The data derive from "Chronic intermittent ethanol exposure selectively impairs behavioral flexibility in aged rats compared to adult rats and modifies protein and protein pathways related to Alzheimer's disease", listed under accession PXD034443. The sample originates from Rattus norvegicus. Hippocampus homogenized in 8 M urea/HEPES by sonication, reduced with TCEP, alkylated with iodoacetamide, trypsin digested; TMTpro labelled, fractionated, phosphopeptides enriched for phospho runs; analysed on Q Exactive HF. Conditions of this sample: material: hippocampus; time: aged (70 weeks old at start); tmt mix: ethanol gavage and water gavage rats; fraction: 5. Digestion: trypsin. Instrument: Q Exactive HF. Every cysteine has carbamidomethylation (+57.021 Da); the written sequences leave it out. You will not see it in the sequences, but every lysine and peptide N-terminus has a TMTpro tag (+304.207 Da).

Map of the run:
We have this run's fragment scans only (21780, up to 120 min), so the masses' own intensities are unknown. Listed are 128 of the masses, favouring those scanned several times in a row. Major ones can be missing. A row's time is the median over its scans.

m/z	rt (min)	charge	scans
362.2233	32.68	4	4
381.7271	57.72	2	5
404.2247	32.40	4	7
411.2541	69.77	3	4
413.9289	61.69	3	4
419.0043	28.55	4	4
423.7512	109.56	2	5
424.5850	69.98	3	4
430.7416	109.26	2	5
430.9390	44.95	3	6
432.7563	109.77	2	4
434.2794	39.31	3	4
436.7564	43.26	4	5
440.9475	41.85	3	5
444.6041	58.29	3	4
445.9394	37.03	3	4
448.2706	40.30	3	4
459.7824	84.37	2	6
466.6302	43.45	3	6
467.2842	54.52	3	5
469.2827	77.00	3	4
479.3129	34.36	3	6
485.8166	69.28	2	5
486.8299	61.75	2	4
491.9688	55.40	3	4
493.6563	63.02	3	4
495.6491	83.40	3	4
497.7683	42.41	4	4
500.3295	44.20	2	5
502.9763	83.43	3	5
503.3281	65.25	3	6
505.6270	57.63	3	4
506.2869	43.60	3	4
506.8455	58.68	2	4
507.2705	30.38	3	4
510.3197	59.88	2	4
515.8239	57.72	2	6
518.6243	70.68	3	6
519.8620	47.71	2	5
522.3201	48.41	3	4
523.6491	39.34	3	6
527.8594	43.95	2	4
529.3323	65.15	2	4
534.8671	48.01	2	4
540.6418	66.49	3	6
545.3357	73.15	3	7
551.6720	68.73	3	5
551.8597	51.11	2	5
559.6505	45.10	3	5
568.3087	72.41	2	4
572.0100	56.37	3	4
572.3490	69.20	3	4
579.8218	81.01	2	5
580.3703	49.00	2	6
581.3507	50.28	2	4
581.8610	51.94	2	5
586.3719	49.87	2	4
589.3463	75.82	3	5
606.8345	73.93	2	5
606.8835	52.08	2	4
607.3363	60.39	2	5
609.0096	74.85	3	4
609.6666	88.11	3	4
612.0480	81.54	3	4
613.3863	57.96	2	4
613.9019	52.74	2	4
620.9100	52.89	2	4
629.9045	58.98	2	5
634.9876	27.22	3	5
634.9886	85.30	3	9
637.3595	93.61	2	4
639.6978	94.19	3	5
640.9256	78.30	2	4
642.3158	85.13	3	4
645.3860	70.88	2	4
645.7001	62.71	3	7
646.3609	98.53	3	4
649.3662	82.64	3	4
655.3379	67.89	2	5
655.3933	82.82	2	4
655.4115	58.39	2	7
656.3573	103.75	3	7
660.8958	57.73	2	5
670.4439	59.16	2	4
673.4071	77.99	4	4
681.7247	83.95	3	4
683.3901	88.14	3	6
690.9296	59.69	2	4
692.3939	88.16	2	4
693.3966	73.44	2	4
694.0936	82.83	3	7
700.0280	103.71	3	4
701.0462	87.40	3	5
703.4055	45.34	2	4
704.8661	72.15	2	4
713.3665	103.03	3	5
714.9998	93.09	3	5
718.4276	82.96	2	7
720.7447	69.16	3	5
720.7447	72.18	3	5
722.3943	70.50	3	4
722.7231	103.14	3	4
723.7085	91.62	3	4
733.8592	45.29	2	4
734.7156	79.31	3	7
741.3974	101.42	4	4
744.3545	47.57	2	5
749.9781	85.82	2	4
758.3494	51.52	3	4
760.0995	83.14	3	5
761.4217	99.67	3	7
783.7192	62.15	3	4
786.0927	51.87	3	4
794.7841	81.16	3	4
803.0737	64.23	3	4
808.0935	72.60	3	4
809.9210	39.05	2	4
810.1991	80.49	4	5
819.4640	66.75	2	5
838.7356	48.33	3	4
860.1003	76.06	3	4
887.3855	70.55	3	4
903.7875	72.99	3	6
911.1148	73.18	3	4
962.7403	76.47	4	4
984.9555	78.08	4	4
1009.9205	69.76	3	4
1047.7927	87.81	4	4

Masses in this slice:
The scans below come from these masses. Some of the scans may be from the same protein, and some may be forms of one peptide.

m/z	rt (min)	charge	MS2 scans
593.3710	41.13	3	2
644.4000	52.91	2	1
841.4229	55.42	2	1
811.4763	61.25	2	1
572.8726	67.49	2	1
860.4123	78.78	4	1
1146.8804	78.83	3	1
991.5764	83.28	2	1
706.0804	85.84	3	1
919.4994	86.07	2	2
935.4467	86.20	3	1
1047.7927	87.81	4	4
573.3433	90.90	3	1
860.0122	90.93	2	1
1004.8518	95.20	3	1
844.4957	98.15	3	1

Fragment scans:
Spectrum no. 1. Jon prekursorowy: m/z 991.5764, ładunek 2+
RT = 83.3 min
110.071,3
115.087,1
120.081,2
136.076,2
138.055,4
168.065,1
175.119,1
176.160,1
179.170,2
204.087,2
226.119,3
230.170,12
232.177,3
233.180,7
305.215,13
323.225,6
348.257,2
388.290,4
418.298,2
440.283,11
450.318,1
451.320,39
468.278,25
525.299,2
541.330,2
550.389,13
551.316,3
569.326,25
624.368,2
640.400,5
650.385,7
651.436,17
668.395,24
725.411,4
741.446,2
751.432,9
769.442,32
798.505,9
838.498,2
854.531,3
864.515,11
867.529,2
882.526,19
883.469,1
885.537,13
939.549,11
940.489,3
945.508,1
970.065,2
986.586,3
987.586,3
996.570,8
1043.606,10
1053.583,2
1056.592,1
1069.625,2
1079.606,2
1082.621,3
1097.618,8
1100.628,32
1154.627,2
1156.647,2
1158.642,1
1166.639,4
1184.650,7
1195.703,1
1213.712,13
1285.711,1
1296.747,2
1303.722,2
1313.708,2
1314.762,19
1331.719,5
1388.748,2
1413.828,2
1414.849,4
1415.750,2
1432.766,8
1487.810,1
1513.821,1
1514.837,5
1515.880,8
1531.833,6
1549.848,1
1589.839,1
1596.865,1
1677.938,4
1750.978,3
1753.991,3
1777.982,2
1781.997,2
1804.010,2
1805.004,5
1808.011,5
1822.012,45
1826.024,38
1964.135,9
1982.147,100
Fragment matches: 120.08 [F immonium] | 136.08 [Y immonium] | 305.22 [tag ion] | 440.28 [a1] | 451.32 [y1] | 468.28 [b1] | 541.33 [a2] | 550.39 [y2] | 551.32 [b2-18] | 569.33 [b2] | 640.40 [a3] | 650.39 [b3-18] | 651.44 [y3] | 668.40 [b3] | 741.45 [a4] | 751.43 [b4-18] | 769.44 [b4] | 798.51 [y4] | 854.53 [a5] | 864.52 [b5-18] | 867.53 [y5-18] | 882.53 [b5] | 885.54 [y5] | 939.55 [b6] | 986.59 [y6] | 987.59 [y6 iso1] | 996.57 [b7] | 1043.61 [y7] | 1069.63 [a8] | 1079.61 [b8-18] | 1082.62 [y8-18] | 1097.62 [b8] | 1100.63 [y8] | 1156.65 [a9] | 1166.64 [b9-18] | 1184.65 [b9] | 1195.70 [y9-18] | 1213.71 [y9] | 1296.75 [y10-18] | 1303.72 [a10] | 1313.71 [b10-18] | 1314.76 [y10] | 1331.72 [b10] | 1413.83 [y11] | 1432.77 [b11] | 1513.82 [b12-18] | 1531.83 [b12] | 1982.15 [parent]
Top hit: YTVTLGGTSFTVK
Estimated probability: 99%
From: Protein FAM210A (Fam210a, Q5XIJ4)

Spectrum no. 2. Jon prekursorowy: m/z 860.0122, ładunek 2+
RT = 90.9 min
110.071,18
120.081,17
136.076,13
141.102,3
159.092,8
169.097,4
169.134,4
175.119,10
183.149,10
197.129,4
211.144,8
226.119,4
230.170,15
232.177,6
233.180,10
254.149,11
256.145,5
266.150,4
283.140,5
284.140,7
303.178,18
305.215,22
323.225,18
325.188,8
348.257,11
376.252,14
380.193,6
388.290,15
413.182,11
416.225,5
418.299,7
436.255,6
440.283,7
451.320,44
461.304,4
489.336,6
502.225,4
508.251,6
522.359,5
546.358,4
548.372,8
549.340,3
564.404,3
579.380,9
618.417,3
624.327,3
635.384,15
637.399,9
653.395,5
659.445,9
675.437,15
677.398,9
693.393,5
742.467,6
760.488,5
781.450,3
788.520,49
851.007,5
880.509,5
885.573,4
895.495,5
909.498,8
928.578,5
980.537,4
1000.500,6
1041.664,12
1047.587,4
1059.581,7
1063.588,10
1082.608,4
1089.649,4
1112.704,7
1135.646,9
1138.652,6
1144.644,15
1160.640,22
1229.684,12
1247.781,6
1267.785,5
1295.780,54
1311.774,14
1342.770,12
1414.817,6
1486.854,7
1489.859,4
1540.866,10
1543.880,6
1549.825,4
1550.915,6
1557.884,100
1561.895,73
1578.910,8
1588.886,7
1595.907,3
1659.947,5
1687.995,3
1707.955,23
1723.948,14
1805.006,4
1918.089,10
Fragment matches: 175.12 [y1] | 303.18 [y3] | 305.22 [tag ion] | 348.26 [a1] | 376.25 [b1] | 489.34 [b2] | 546.36 [b3] | 659.45 [b4] | 760.49 [b5] | 928.58 [b7-18] | 1041.66 [b8-18] | 1059.58 [y10] | 1229.68 [y12] | 1342.77 [y13]
Top hit: ALGLTVSLIQDAGR with an M+1 precursor
Estimated probability: 90%
From: Peptidyl-tRNA hydrolase 2, mitochondrial (Ptrh2, F6S1A7)

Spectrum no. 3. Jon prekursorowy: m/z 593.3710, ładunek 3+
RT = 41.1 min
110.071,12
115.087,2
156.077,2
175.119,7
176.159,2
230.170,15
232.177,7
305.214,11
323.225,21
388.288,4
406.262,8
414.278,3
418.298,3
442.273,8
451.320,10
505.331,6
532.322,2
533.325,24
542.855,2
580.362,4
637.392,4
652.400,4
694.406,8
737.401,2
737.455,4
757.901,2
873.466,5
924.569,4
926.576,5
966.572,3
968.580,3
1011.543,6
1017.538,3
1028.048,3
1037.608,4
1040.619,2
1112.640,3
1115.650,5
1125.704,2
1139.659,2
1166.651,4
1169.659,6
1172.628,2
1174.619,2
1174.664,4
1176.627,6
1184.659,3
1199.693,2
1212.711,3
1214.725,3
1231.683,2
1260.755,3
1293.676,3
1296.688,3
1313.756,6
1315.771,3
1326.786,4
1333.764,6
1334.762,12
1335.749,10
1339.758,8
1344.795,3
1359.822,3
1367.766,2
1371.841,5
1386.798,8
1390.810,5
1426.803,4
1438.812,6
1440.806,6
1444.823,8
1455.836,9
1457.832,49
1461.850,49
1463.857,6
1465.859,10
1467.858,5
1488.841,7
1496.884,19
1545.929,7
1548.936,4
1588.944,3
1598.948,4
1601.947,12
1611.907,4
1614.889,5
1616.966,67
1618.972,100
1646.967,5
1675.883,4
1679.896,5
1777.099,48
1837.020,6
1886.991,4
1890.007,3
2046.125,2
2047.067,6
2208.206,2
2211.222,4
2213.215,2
Fragment matches: 305.21 [tag ion] | 406.26 [b1] | 451.32 [y1] | 505.33 [b2] | 542.86 [b4^2] | 580.36 [y2] | 637.39 [y5^2] | 652.40 [b3] | 694.41 [y3]
Top hit: TVFKNEK
Estimated probability: 90%
From: Ras-related protein Rab-3C (Rab3c, P62824)

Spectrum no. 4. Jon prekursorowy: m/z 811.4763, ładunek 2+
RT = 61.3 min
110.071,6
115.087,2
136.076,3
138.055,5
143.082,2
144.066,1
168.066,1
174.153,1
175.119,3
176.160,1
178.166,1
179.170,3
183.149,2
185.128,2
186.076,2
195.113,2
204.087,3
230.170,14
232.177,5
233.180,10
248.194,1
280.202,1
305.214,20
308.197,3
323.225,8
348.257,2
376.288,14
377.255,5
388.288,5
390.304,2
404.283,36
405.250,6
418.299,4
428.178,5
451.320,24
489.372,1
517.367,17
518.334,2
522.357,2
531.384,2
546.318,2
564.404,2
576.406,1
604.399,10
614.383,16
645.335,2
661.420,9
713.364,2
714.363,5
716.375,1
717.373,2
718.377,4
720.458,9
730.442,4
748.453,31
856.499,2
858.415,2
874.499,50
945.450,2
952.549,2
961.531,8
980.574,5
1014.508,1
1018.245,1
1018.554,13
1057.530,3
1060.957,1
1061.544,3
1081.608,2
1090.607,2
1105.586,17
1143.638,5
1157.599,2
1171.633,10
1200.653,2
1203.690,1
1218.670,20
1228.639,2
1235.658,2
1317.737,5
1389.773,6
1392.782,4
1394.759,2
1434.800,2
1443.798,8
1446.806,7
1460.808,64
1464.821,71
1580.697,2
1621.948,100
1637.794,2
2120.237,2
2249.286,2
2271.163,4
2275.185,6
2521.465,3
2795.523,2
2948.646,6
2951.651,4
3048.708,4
Fragment matches: 136.08 [Y immonium] | 305.21 [tag ion] | 376.29 [a1] | 404.28 [b1] | 451.32 [y1] | 489.37 [a2] | 517.37 [b2] | 576.41 [a3] | 604.40 [b3] | 614.38 [y2] | 661.42 [b4] | 720.46 [a5] | 730.44 [b5-18] | 748.45 [b5] | 874.50 [y4] | 961.53 [y5] | 1018.55 [y6] | 1105.59 [y7] | 1143.64 [a8] | 1171.63 [b8] | 1200.65 [y8-18] | 1218.67 [y8] | 1621.95 [parent]
Top hit: VLSGSPYYK
Estimated probability: 99%
From: NBAS subunit of NRZ tethering complex (Nbas, F1M0U5)

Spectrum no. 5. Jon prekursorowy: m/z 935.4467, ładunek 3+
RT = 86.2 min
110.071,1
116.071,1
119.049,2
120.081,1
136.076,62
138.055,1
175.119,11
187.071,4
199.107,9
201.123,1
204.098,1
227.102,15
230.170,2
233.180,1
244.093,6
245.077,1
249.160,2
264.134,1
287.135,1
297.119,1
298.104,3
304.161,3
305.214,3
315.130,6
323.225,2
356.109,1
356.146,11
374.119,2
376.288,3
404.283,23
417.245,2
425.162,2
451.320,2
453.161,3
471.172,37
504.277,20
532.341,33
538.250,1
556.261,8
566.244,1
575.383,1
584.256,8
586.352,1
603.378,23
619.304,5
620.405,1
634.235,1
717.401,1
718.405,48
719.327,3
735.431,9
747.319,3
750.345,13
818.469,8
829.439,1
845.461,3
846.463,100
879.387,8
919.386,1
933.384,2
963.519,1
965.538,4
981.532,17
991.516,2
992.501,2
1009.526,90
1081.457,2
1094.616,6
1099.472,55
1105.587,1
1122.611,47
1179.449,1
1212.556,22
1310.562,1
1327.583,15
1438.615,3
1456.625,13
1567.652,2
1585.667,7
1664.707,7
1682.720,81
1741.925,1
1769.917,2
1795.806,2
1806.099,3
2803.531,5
Fragment matches: 136.08 [Y immonium] | 175.12 [y1] | 187.07 [int(AD)] | 199.11 [int(PE-28)] | 201.12 [int(SI)] | 227.10 [int(PE)] | 244.09 [int(DQ)] | 245.08 [int(ED)] | 287.14 [y2-17] | 304.16 [y2] | 305.21 [tag ion] | 315.13 [int(QAD)] | 356.11 [int(EED-18)] | 356.15 [int(PEE)] | 374.12 [int(EED)] | 376.29 [a1] | 404.28 [b1] | 417.25 [y3] | 471.17 [int(PEED)] | 504.28 [y4] | 532.34 [b2] | 575.38 [a3] | 584.26 [int(PEEDI)] | 586.35 [b3-17] | 603.38 [b3] | 619.30 [y5] | 718.41 [b4] | 747.32 [int(PEEDIY)] | 750.35 [y6] | 818.47 [a5] | 829.44 [b5-17] | 846.46 [b5] | 879.39 [y7] | 919.39 [y8-17] | 981.53 [a6] | 991.52 [b6-18] | 992.50 [b6-17] | 1009.53 [b6] | 1081.46 [y9-18] | 1094.62 [a7] | 1099.47 [y9] | 1105.59 [b7-17] | 1122.61 [b7] | 1212.56 [y10] | 1310.56 [y11-17] | 1327.58 [y11] | 1438.62 [y12-18] | 1456.63 [y12] | 1567.65 [y13-18] | 1585.67 [y13] | 1664.71 [y14-18] | 1682.72 [y14] | 1795.81 [y15]
Top hit: VQADQYIPEEDIYGEMDSIER
Estimated probability: 99%
From: MICAL-like protein 1 (Micall1, D3ZQL6)

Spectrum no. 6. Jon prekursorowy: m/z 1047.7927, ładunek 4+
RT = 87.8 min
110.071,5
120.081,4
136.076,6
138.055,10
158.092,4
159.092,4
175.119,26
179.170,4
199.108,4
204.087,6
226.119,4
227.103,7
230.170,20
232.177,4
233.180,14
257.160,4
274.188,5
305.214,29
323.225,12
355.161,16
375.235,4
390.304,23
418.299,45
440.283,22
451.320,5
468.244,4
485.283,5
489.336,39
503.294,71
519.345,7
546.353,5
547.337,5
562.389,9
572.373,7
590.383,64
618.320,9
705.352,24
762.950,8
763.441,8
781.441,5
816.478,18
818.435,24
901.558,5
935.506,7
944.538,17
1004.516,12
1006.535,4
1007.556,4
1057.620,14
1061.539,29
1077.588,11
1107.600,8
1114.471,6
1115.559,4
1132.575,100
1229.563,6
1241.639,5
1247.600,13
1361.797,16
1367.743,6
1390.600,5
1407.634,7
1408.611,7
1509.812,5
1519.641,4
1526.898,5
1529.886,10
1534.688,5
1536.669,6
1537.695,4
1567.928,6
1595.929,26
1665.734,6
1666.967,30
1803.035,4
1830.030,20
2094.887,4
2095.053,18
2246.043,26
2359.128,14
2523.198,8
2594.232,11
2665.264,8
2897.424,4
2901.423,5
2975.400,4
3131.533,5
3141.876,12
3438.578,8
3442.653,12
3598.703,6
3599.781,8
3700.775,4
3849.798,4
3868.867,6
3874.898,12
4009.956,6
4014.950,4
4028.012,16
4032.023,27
Fragment matches: nothing assigned
Top hit: no peptide assigned

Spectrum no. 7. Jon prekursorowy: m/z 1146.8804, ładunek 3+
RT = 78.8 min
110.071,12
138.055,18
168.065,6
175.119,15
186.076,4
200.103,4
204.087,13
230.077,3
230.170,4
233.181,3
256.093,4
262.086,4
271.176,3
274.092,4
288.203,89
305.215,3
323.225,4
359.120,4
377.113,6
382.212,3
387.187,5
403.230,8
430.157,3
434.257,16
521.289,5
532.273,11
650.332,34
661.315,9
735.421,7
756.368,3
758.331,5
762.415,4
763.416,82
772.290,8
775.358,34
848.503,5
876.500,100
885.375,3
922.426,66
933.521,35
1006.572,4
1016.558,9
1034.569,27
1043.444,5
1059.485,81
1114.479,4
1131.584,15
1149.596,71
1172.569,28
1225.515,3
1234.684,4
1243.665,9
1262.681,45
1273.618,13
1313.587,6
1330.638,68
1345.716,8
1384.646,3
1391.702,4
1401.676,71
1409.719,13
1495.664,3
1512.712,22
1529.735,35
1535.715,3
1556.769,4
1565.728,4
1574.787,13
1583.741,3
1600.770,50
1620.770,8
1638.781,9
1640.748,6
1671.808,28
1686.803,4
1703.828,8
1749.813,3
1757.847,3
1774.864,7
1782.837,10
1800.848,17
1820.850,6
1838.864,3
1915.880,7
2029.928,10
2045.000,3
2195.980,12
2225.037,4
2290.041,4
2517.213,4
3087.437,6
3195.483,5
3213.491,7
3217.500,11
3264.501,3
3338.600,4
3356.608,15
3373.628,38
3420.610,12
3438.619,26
Fragment matches: 110.07 [H immonium] | 175.12 [y1] | 200.10 [int(AQ)] | 230.08 [int(ND)] | 262.09 [int(M[Oxidation]N)] | 271.18 [y2-17] | 288.20 [y2] | 305.22 [tag ion] | 359.12 [int(NDE)] | 377.11 [int(M[Oxidation]ND)] | 387.19 [int(LGTD)] | 403.23 [y3] | 430.16 [int(NDEA)] | 434.26 [b1] | 521.29 [b2] | 532.27 [y4] | 650.33 [b3] | 661.32 [y5] | 735.42 [a4] | 756.37 [y13-18^2] | 758.33 [y6-17] | 763.42 [b4] | 775.36 [y6] | 848.50 [a5] | 876.50 [b5] | 922.43 [y7] | 933.52 [b6] | 1006.57 [a7] | 1016.56 [b7-18] | 1034.57 [b7] | 1059.49 [y8] | 1131.58 [b8-18] | 1149.60 [b8] | 1172.57 [y9] | 1234.68 [a9] | 1262.68 [b9] | 1273.62 [y10] | 1330.64 [y11] | 1345.72 [b10-64] | 1384.65 [y12-17] | 1391.70 [b10-18] | 1401.68 [y12] | 1409.72 [b10] | 1512.71 [y13-17] | 1529.74 [y13] | 1574.79 [b12-64] | 1583.74 [y14-17] | 1600.77 [y14] | 1620.77 [b12-18] | 1638.78 [b12] | 1671.81 [y15] | 1703.83 [b13-64] | 1749.81 [b13-18] | 1774.86 [b14-64] | 1782.84 [y16-18] | 1800.85 [y16] | 1820.85 [b14-18] | 1838.86 [b14] | 1915.88 [y17] | 2029.93 [y18] | 2045.00 [b17-64] | 2290.04 [y20] | 2517.21 [b21] | 3087.44 [b26-64] | 3264.50 [b27] | 3438.62 [parent]
Top hit: ESELLGTDLM[Oxidation]NDEAAQAGTLHFNEEDLR
Estimated probability: 99%
From: Proenkephalin-B (Pdyn, P06300)

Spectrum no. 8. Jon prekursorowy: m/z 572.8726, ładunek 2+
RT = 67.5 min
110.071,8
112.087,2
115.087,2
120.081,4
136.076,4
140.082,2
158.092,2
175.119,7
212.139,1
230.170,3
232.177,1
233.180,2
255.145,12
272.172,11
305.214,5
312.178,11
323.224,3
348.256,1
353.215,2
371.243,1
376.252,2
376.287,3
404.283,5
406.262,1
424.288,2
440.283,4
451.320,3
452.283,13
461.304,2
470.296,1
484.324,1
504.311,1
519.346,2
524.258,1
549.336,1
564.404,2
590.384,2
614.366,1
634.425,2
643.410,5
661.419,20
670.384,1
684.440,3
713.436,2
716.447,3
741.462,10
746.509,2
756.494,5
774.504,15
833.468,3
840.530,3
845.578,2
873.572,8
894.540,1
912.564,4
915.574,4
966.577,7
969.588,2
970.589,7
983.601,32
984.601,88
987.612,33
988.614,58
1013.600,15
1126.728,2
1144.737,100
Fragment matches: 112.09 [R-17 immonium] | 158.09 [y1-17] | 175.12 [y1] | 255.15 [y2-17] | 272.17 [y2] | 305.21 [tag ion] | 371.24 [y3] | 376.29 [a1] | 404.28 [b1] | 461.30 [b2] | 484.32 [y4] | 643.41 [b4-18] | 661.42 [b4] | 684.44 [y6] | 741.46 [y7] | 746.51 [a5] | 756.49 [b5-18] | 774.50 [b5] | 845.58 [a6] | 873.57 [b6] | 1144.74 [parent]
Top hit: VGLSLVPR
Estimated probability: 99%
From: F-box protein 42 (Fbxo42, D4AE47)

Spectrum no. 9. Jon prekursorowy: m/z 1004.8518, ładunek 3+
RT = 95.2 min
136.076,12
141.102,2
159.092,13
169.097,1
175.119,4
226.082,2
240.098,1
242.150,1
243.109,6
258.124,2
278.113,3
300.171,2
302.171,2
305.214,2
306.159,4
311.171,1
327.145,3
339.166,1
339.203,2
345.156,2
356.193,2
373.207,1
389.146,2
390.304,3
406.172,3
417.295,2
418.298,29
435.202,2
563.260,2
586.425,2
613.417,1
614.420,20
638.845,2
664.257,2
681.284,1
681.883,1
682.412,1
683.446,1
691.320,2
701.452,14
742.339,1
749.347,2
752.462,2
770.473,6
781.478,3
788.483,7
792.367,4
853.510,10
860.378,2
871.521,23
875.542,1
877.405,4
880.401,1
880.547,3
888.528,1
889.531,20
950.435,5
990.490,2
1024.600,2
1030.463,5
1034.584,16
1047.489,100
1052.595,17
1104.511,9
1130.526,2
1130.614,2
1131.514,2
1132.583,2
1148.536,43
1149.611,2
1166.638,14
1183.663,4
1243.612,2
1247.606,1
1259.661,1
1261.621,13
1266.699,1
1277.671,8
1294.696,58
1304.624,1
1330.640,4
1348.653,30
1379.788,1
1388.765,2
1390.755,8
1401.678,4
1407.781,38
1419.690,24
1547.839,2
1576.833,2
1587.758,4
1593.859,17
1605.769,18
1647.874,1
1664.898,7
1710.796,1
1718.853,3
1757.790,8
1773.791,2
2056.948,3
Fragment matches: 136.08 [Y immonium] | 141.10 [int(PA-28)] | 159.09 [W immonium] | 169.10 [int(PA)] | 175.12 [y1] | 242.15 [int(QL)] | 243.11 [int(NQ)] | 258.12 [int(WA)] | 278.11 [int(YN)] | 300.17 [int(LW)] | 302.17 [int(SLT)] | 305.21 [tag ion] | 306.16 [y2] | 327.15 [int(WAS-18)] | 345.16 [int(WAS)] | 356.19 [int(NQL)] | 373.21 [int(ASLT)] | 389.15 [int(QEM)] | 390.30 [a1] | 406.17 [int(YNQ)] | 418.30 [b1] | 435.20 [y3] | 563.26 [y4] | 586.43 [a3] | 614.42 [b3] | 683.45 [b4-18] | 691.32 [y5] | 701.45 [b4] | 770.47 [b5-18] | 788.48 [b5] | 792.37 [y6] | 871.52 [b6-18] | 889.53 [b6] | 950.44 [y8] | 1024.60 [a7] | 1030.46 [y9-17] | 1034.58 [b7-18] | 1047.49 [y9] | 1052.60 [b7] | 1130.53 [y10-18] | 1131.51 [y10-17] | 1148.54 [y10] | 1149.61 [b8-17] | 1166.64 [b8] | 1243.61 [y11-18] | 1261.62 [y11] | 1266.70 [a9] | 1277.67 [b9-17] | 1294.70 [b9] | 1330.64 [y12-18] | 1348.65 [y12] | 1379.79 [a10] | 1390.76 [b10-17] | 1401.68 [y13-18] | 1407.78 [b10] | 1419.69 [y13] | 1576.83 [b11-17] | 1587.76 [y14-18] | 1593.86 [b11] | 1605.77 [y14] | 1647.87 [b12-17] | 1664.90 [b12] | 1718.85 [y15]
Top hit: LPVSSTYNQLWASLTPASTQQEMR
Estimated probability: 99%
From: Family with sequence similarity 171, member A2 (Fam171a2, D3ZT47)

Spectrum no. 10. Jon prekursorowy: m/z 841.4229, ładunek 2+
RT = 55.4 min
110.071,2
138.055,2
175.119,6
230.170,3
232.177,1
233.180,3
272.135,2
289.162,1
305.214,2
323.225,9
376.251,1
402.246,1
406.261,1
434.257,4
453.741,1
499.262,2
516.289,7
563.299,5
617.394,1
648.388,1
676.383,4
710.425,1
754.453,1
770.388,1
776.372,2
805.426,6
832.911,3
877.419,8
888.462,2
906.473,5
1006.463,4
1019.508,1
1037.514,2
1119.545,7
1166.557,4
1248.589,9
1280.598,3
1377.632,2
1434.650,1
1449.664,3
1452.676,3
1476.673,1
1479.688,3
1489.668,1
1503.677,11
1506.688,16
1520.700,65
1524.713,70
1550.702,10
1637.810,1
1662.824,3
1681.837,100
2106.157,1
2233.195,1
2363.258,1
Fragment matches: 175.12 [y1] | 272.14 [y2-17] | 289.16 [y2] | 305.21 [tag ion] | 402.25 [y3] | 406.26 [a1] | 434.26 [b1] | 499.26 [y4-17] | 516.29 [y4] | 563.30 [b2] | 648.39 [a3] | 676.38 [b3] | 776.37 [y6] | 805.43 [b4] | 832.91 [parent-17^2] | 877.42 [y7] | 888.46 [b5-18] | 906.47 [b5] | 1006.46 [y8] | 1019.51 [b6-18] | 1037.51 [b6] | 1119.55 [y9] | 1166.56 [b7] | 1248.59 [y10] | 1280.60 [b8] | 1681.84 [parent]
Top hit: EEIETMENLNR
Estimated probability: 99%
From: Adenylate cyclase type 2 (Adcy2, P26769)

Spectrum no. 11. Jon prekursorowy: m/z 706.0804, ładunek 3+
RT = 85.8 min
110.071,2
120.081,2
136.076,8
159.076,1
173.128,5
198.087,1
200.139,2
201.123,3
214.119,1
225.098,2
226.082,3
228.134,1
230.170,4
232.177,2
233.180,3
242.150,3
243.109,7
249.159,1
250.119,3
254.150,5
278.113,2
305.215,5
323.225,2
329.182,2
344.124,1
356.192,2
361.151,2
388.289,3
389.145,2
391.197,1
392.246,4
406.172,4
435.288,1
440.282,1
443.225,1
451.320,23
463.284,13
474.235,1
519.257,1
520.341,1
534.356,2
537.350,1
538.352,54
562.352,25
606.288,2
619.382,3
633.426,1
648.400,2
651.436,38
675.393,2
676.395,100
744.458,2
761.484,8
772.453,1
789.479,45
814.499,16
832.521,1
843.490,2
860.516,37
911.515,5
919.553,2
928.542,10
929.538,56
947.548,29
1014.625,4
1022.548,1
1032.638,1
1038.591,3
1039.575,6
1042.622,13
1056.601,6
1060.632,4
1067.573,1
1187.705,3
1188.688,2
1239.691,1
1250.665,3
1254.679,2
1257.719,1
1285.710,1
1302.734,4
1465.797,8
Fragment matches: 136.08 [Y immonium] | 159.08 [int(AS)] | 173.13 [int(SI-28)] | 200.14 [int(NI-28)] | 201.12 [int(SI)] | 214.12 [int(VN)] | 228.13 [int(NI)] | 242.15 [int(IQ)] | 243.11 [int(QN)] | 250.12 [int(NY-28)] | 278.11 [int(NY)] | 305.22 [tag ion] | 329.18 [int(SIQ)] | 356.19 [int(IQN)] | 391.20 [int(NYL)] | 392.25 [b1] | 406.17 [int(QNY)] | 435.29 [a2] | 443.23 [int(SIQN)] | 451.32 [y1] | 463.28 [b2] | 519.26 [int(IQNY)] | 520.34 [y2-18] | 534.36 [a3] | 538.35 [y2] | 562.35 [b3] | 633.43 [y3-18] | 648.40 [a4] | 651.44 [y3] | 676.40 [b4] | 761.48 [a5] | 772.45 [b5-17] | 789.48 [b5] | 814.50 [y4] | 832.52 [a6] | 843.49 [b6-17] | 860.52 [b6] | 911.52 [y5-17] | 919.55 [a7] | 928.54 [y5] | 929.54 [b7-18] | 947.55 [b7] | 1032.64 [a8] | 1038.59 [y6-18] | 1039.58 [y6-17] | 1042.62 [b8-18] | 1056.60 [y6] | 1060.63 [b8] | 1188.69 [b9] | 1239.69 [y8-17] | 1285.71 [b10-17] | 1302.73 [b10] | 1465.80 [b11]
Top hit: SAVNIASIQNYLSK
Estimated probability: 99%
From: NBAS subunit of NRZ tethering complex (Nbas, F1M0U5)

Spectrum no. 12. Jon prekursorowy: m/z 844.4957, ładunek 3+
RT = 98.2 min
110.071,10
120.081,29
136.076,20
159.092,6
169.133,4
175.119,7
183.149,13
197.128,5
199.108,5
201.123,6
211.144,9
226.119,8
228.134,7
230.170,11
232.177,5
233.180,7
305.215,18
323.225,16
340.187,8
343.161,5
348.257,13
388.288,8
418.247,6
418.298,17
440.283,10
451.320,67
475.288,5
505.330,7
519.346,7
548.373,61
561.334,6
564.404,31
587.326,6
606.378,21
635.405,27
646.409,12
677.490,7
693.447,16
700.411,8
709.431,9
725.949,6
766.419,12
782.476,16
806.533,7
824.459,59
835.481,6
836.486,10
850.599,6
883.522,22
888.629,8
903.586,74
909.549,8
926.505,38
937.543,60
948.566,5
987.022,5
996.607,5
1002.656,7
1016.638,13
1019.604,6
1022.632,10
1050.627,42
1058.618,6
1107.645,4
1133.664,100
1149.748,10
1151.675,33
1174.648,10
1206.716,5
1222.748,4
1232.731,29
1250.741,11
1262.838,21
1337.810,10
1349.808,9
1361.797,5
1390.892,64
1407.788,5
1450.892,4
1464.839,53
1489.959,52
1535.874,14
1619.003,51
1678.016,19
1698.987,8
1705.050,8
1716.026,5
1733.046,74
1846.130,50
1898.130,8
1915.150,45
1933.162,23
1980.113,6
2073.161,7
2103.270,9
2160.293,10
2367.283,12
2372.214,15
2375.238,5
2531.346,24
Fragment matches: 110.07 [H immonium] | 120.08 [F immonium] | 305.22 [tag ion] | 418.30 [b1] | 451.32 [y1] | 548.37 [y2] | 635.41 [y3] | 709.43 [b4] | 782.48 [y4] | 824.46 [b5] | 883.52 [y5] | 909.55 [a6] | 937.54 [b6] | 996.61 [y6] | 1022.63 [a7] | 1050.63 [b7] | 1133.66 [b8-18] | 1151.68 [b8] | 1222.75 [a9] | 1232.73 [b9-18] | 1250.74 [b9] | 1349.81 [b10] | 1464.84 [b11] | 1535.87 [b12]
Top hit: LGPHDLITVVDAITFSPK
Estimated probability: 99%
From: NBAS subunit of NRZ tethering complex (Nbas, F1M0U5)

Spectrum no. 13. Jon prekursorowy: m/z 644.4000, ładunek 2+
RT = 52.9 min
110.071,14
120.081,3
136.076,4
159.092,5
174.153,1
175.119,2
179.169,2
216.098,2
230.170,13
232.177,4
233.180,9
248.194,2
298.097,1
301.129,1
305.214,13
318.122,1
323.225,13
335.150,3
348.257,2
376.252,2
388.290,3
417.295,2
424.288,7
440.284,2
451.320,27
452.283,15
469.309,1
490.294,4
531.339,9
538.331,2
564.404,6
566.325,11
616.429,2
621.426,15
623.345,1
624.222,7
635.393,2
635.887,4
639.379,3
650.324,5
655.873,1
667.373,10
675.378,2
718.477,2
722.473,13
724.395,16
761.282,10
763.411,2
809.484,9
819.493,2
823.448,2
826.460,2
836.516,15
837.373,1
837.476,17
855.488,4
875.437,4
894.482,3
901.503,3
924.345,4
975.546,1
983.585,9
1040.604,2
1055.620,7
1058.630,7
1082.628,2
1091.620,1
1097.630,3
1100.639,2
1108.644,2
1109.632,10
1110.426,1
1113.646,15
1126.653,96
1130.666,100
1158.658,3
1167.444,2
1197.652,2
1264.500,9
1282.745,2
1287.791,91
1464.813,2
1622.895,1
Fragment matches: 120.08 [F immonium] | 305.21 [tag ion] | 424.29 [a1] | 451.32 [y1] | 452.28 [b1] | 538.33 [a3] | 564.40 [y2] | 566.33 [b3] | 623.35 [b4] | 635.39 [parent-18^2] | 635.89 [parent-17^2] | 722.47 [y4] | 724.40 [b5] | 809.48 [a6] | 819.49 [y6-17] | 836.52 [y6] | 837.48 [b6] | 1287.79 [parent]
Top hit: FGGGTLK
Estimated probability: 90%
From: Rab-like protein 3 (Rabl3, A0A8I6A072)

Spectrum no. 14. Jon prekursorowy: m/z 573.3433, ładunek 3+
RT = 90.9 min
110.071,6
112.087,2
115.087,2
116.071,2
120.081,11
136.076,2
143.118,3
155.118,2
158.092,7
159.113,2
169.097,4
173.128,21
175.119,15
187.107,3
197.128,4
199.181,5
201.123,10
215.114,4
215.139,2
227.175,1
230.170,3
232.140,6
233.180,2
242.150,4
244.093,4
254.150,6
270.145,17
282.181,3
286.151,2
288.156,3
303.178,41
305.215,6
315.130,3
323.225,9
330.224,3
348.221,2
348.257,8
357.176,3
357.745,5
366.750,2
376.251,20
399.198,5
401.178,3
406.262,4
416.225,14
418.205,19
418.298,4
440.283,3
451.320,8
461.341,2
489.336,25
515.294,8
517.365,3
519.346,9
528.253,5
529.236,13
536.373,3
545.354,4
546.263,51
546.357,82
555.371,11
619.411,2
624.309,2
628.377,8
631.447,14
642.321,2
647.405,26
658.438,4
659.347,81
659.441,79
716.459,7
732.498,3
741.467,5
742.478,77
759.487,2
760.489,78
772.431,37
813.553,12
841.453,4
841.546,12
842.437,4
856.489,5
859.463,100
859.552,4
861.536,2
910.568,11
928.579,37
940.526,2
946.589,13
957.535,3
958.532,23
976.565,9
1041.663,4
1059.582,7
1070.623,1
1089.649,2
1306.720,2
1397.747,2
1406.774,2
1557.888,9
Fragment matches: 112.09 [R-17 immonium] | 158.09 [y1-17] | 159.11 [int(VS-28)] | 169.10 [int(VS-18)] | 173.13 [int(TV-28)] | 175.12 [y1] | 187.11 [int(VS)] | 197.13 [int(LT-18)] | 199.18 [int(LI-28)] | 201.12 [int(TV)] | 215.11 [y2-17] | 215.14 [int(LT)] | 227.18 [int(LI)] | 232.14 [y2] | 242.15 [int(IQ)] | 244.09 [int(QD)] | 270.15 [int(TVS-18)] | 286.15 [y3-17] | 288.16 [int(TVS)] | 303.18 [y3] | 305.22 [tag ion] | 315.13 [int(QDA)] | 348.26 [a1] | 357.18 [int(IQD)] | 376.25 [b1] | 401.18 [y4-17] | 418.21 [y4] | 461.34 [a2] | 489.34 [b2] | 528.25 [y5-18] | 529.24 [y5-17] | 546.26 [y5] | 546.36 [b3] | 631.45 [a4] | 642.32 [y6-17] | 659.35 [y6] | 659.44 [b4] | 732.50 [a5] | 742.48 [b5-18] | 760.49 [b5] | 772.43 [y7] | 841.45 [y8-18] | 841.55 [b6-18] | 842.44 [y8-17] | 859.46 [y8] | 859.55 [b6] | 928.58 [b7-18] | 940.53 [y9-18] | 946.59 [b7] | 958.53 [y9] | 1041.66 [b8-18] | 1059.58 [y10]
Top hit: ALGLTVSLIQDAGR
Estimated probability: 99%
From: Peptidyl-tRNA hydrolase 2, mitochondrial (Ptrh2, F6S1A7)

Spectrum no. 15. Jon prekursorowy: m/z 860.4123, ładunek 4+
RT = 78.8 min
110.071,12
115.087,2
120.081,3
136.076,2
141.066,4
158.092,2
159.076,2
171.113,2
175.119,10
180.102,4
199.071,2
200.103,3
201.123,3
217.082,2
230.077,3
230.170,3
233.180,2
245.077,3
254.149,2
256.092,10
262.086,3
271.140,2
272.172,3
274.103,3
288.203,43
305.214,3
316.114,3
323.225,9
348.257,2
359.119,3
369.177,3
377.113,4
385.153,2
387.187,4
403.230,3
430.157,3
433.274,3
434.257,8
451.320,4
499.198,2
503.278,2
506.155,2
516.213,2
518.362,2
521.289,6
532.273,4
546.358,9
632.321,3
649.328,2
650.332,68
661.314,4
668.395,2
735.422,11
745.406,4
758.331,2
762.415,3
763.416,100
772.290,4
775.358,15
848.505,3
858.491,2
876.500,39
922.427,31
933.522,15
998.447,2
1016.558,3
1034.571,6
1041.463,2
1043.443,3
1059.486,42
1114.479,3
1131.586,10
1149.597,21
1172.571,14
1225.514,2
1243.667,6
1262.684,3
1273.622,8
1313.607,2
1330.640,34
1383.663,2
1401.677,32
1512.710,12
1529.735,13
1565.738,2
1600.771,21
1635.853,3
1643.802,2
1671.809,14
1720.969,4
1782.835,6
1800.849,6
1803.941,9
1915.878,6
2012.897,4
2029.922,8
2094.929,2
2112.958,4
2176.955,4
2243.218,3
Same neutral mass as scan 7, at another charge and at about the same time. Recurring here: that scan's y11, y12, y13, y14, y15, y16, y17 and y18.
Fragment matches: 110.07 [H immonium] | 120.08 [F immonium] | 141.07 [int(GT-18)] | 158.09 [y1-17] | 159.08 [int(GT)] | 171.11 [int(LG)] | 175.12 [y1] | 199.07 [int(SE-18)] | 200.10 [int(AQ)] | 217.08 [int(SE)] | 230.08 [int(ND)] | 245.08 [int(DE)] | 256.09 [int(GTD-18)] | 262.09 [int(M[Oxidation]N)] | 271.14 [int(AAQ)] | 274.10 [int(GTD)] | 288.20 [y2] | 305.21 [tag ion] | 316.11 [int(DEA)] | 359.12 [int(NDE)] | 377.11 [int(M[Oxidation]ND)] | 387.19 [int(LGTD)] | 403.23 [y3] | 430.16 [int(NDEA)] | 434.26 [b1] | 503.28 [b2-18] | 506.16 [int(M[Oxidation]NDE)] | 521.29 [b2] | 532.27 [y4] | 632.32 [b3-18] | 650.33 [b3] | 661.31 [y5] | 735.42 [a4] | 745.41 [b4-18] | 758.33 [y6-17] | 763.42 [b4] | 775.36 [y6] | 848.51 [a5] | 858.49 [b5-18] | 876.50 [b5] | 922.43 [y7] | 933.52 [b6] | 1016.56 [b7-18] | 1034.57 [b7] | 1059.49 [y8] | 1131.59 [b8-18] | 1149.60 [b8] | 1172.57 [y9] | 1262.68 [b9] | 1273.62 [y10] | 1313.61 [y11-17] | 1330.64 [y11] | 1383.66 [y12-18] | 1401.68 [y12] | 1512.71 [y13-17] | 1529.74 [y13] | 1600.77 [y14] | 1671.81 [y15] | 1782.84 [y16-18] | 1800.85 [y16] | 1915.88 [y17] | 2012.90 [y18-17] | 2029.92 [y18] | 2112.96 [y19-64] | 2176.96 [y19]
Top hit: ESELLGTDLM[Oxidation]NDEAAQAGTLHFNEEDLR
Estimated probability: 99%
From: Proenkephalin-B (Pdyn, P06300)

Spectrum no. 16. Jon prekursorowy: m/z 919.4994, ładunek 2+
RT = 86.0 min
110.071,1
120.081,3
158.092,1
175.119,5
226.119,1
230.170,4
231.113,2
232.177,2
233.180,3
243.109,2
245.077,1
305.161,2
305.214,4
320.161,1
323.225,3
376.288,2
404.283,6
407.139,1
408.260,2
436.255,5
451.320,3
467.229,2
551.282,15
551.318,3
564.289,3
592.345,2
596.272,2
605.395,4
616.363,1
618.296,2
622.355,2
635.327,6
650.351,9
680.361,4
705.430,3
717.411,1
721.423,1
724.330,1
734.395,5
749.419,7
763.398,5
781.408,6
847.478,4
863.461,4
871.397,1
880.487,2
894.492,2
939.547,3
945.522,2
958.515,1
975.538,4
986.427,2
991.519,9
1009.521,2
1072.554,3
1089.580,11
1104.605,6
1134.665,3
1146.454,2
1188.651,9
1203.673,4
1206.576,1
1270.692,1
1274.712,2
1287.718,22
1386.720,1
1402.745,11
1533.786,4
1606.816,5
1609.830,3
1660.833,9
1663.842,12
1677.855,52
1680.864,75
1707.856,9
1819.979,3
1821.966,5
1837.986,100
Fragment matches: 120.08 [F immonium] | 158.09 [y1-17] | 175.12 [y1] | 243.11 [int(GGQ)] | 305.16 [y2-17] | 305.21 [tag ion] | 408.26 [a1] | 436.26 [b1] | 551.28 [b2] | 564.29 [y5] | 618.30 [y6-17] | 622.36 [a3] | 635.33 [y6] | 650.35 [b3] | 721.42 [a4] | 734.40 [y7] | 749.42 [b4] | 847.48 [y8] | 863.46 [b5] | 958.52 [y9-17] | 975.54 [y9] | 991.52 [b6] | 1072.55 [y10-17] | 1089.58 [y10] | 1104.61 [b7] | 1188.65 [y11] | 1203.67 [b8] | 1270.69 [y12-17] | 1274.71 [b9] | 1287.72 [y12] | 1402.75 [y13] | 1837.99 [parent]
Top hit: MDVVNQLVAGGQFR
Estimated probability: 99%
From: Synaptophysin (Syp, P07825)

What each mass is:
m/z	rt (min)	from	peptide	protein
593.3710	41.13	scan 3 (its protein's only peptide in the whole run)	TVFKNEK	Rab3c (rests on one peptide)
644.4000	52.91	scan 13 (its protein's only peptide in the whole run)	FGGGTLK	Rabl3 (rests on one peptide)
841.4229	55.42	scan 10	EEIETMENLNR	Adcy2
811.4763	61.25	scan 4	VLSGSPYYK	Nbas
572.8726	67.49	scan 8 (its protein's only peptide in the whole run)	VGLSLVPR	Fbxo42 (rests on one peptide)
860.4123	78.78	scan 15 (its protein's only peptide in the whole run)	ESELLGTDLM[Oxidation]NDEAAQAGTLHFNEEDLR	Pdyn (rests on one peptide)
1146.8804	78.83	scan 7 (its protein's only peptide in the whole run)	ESELLGTDLM[Oxidation]NDEAAQAGTLHFNEEDLR	Pdyn (rests on one peptide)
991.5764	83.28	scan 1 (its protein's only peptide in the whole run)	YTVTLGGTSFTVK	Fam210a (rests on one peptide)
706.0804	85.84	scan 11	SAVNIASIQNYLSK	Nbas
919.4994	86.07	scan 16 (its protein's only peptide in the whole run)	MDVVNQLVAGGQFR	Syp (rests on one peptide)
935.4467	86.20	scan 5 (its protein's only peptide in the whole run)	VQADQYIPEEDIYGEMDSIER	Micall1 (rests on one peptide)
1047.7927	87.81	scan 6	no label	-
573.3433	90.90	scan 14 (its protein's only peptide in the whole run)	ALGLTVSLIQDAGR	Ptrh2 (rests on one peptide)
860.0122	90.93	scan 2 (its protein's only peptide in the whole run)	ALGLTVSLIQDAGR with an M+1 precursor	Ptrh2 (rests on one peptide)
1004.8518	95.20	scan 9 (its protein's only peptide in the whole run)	LPVSSTYNQLWASLTPASTQQEMR	Fam171a2 (rests on one peptide)
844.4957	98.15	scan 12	LGPHDLITVVDAITFSPK	Nbas

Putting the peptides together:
- Scans 4, 11 and 12: 3 peptides of NBAS subunit of NRZ tethering complex (Nbas, F1M0U5). These scans cover residues 310-318, 598-611 and 1909-1926 of its 2393 residues.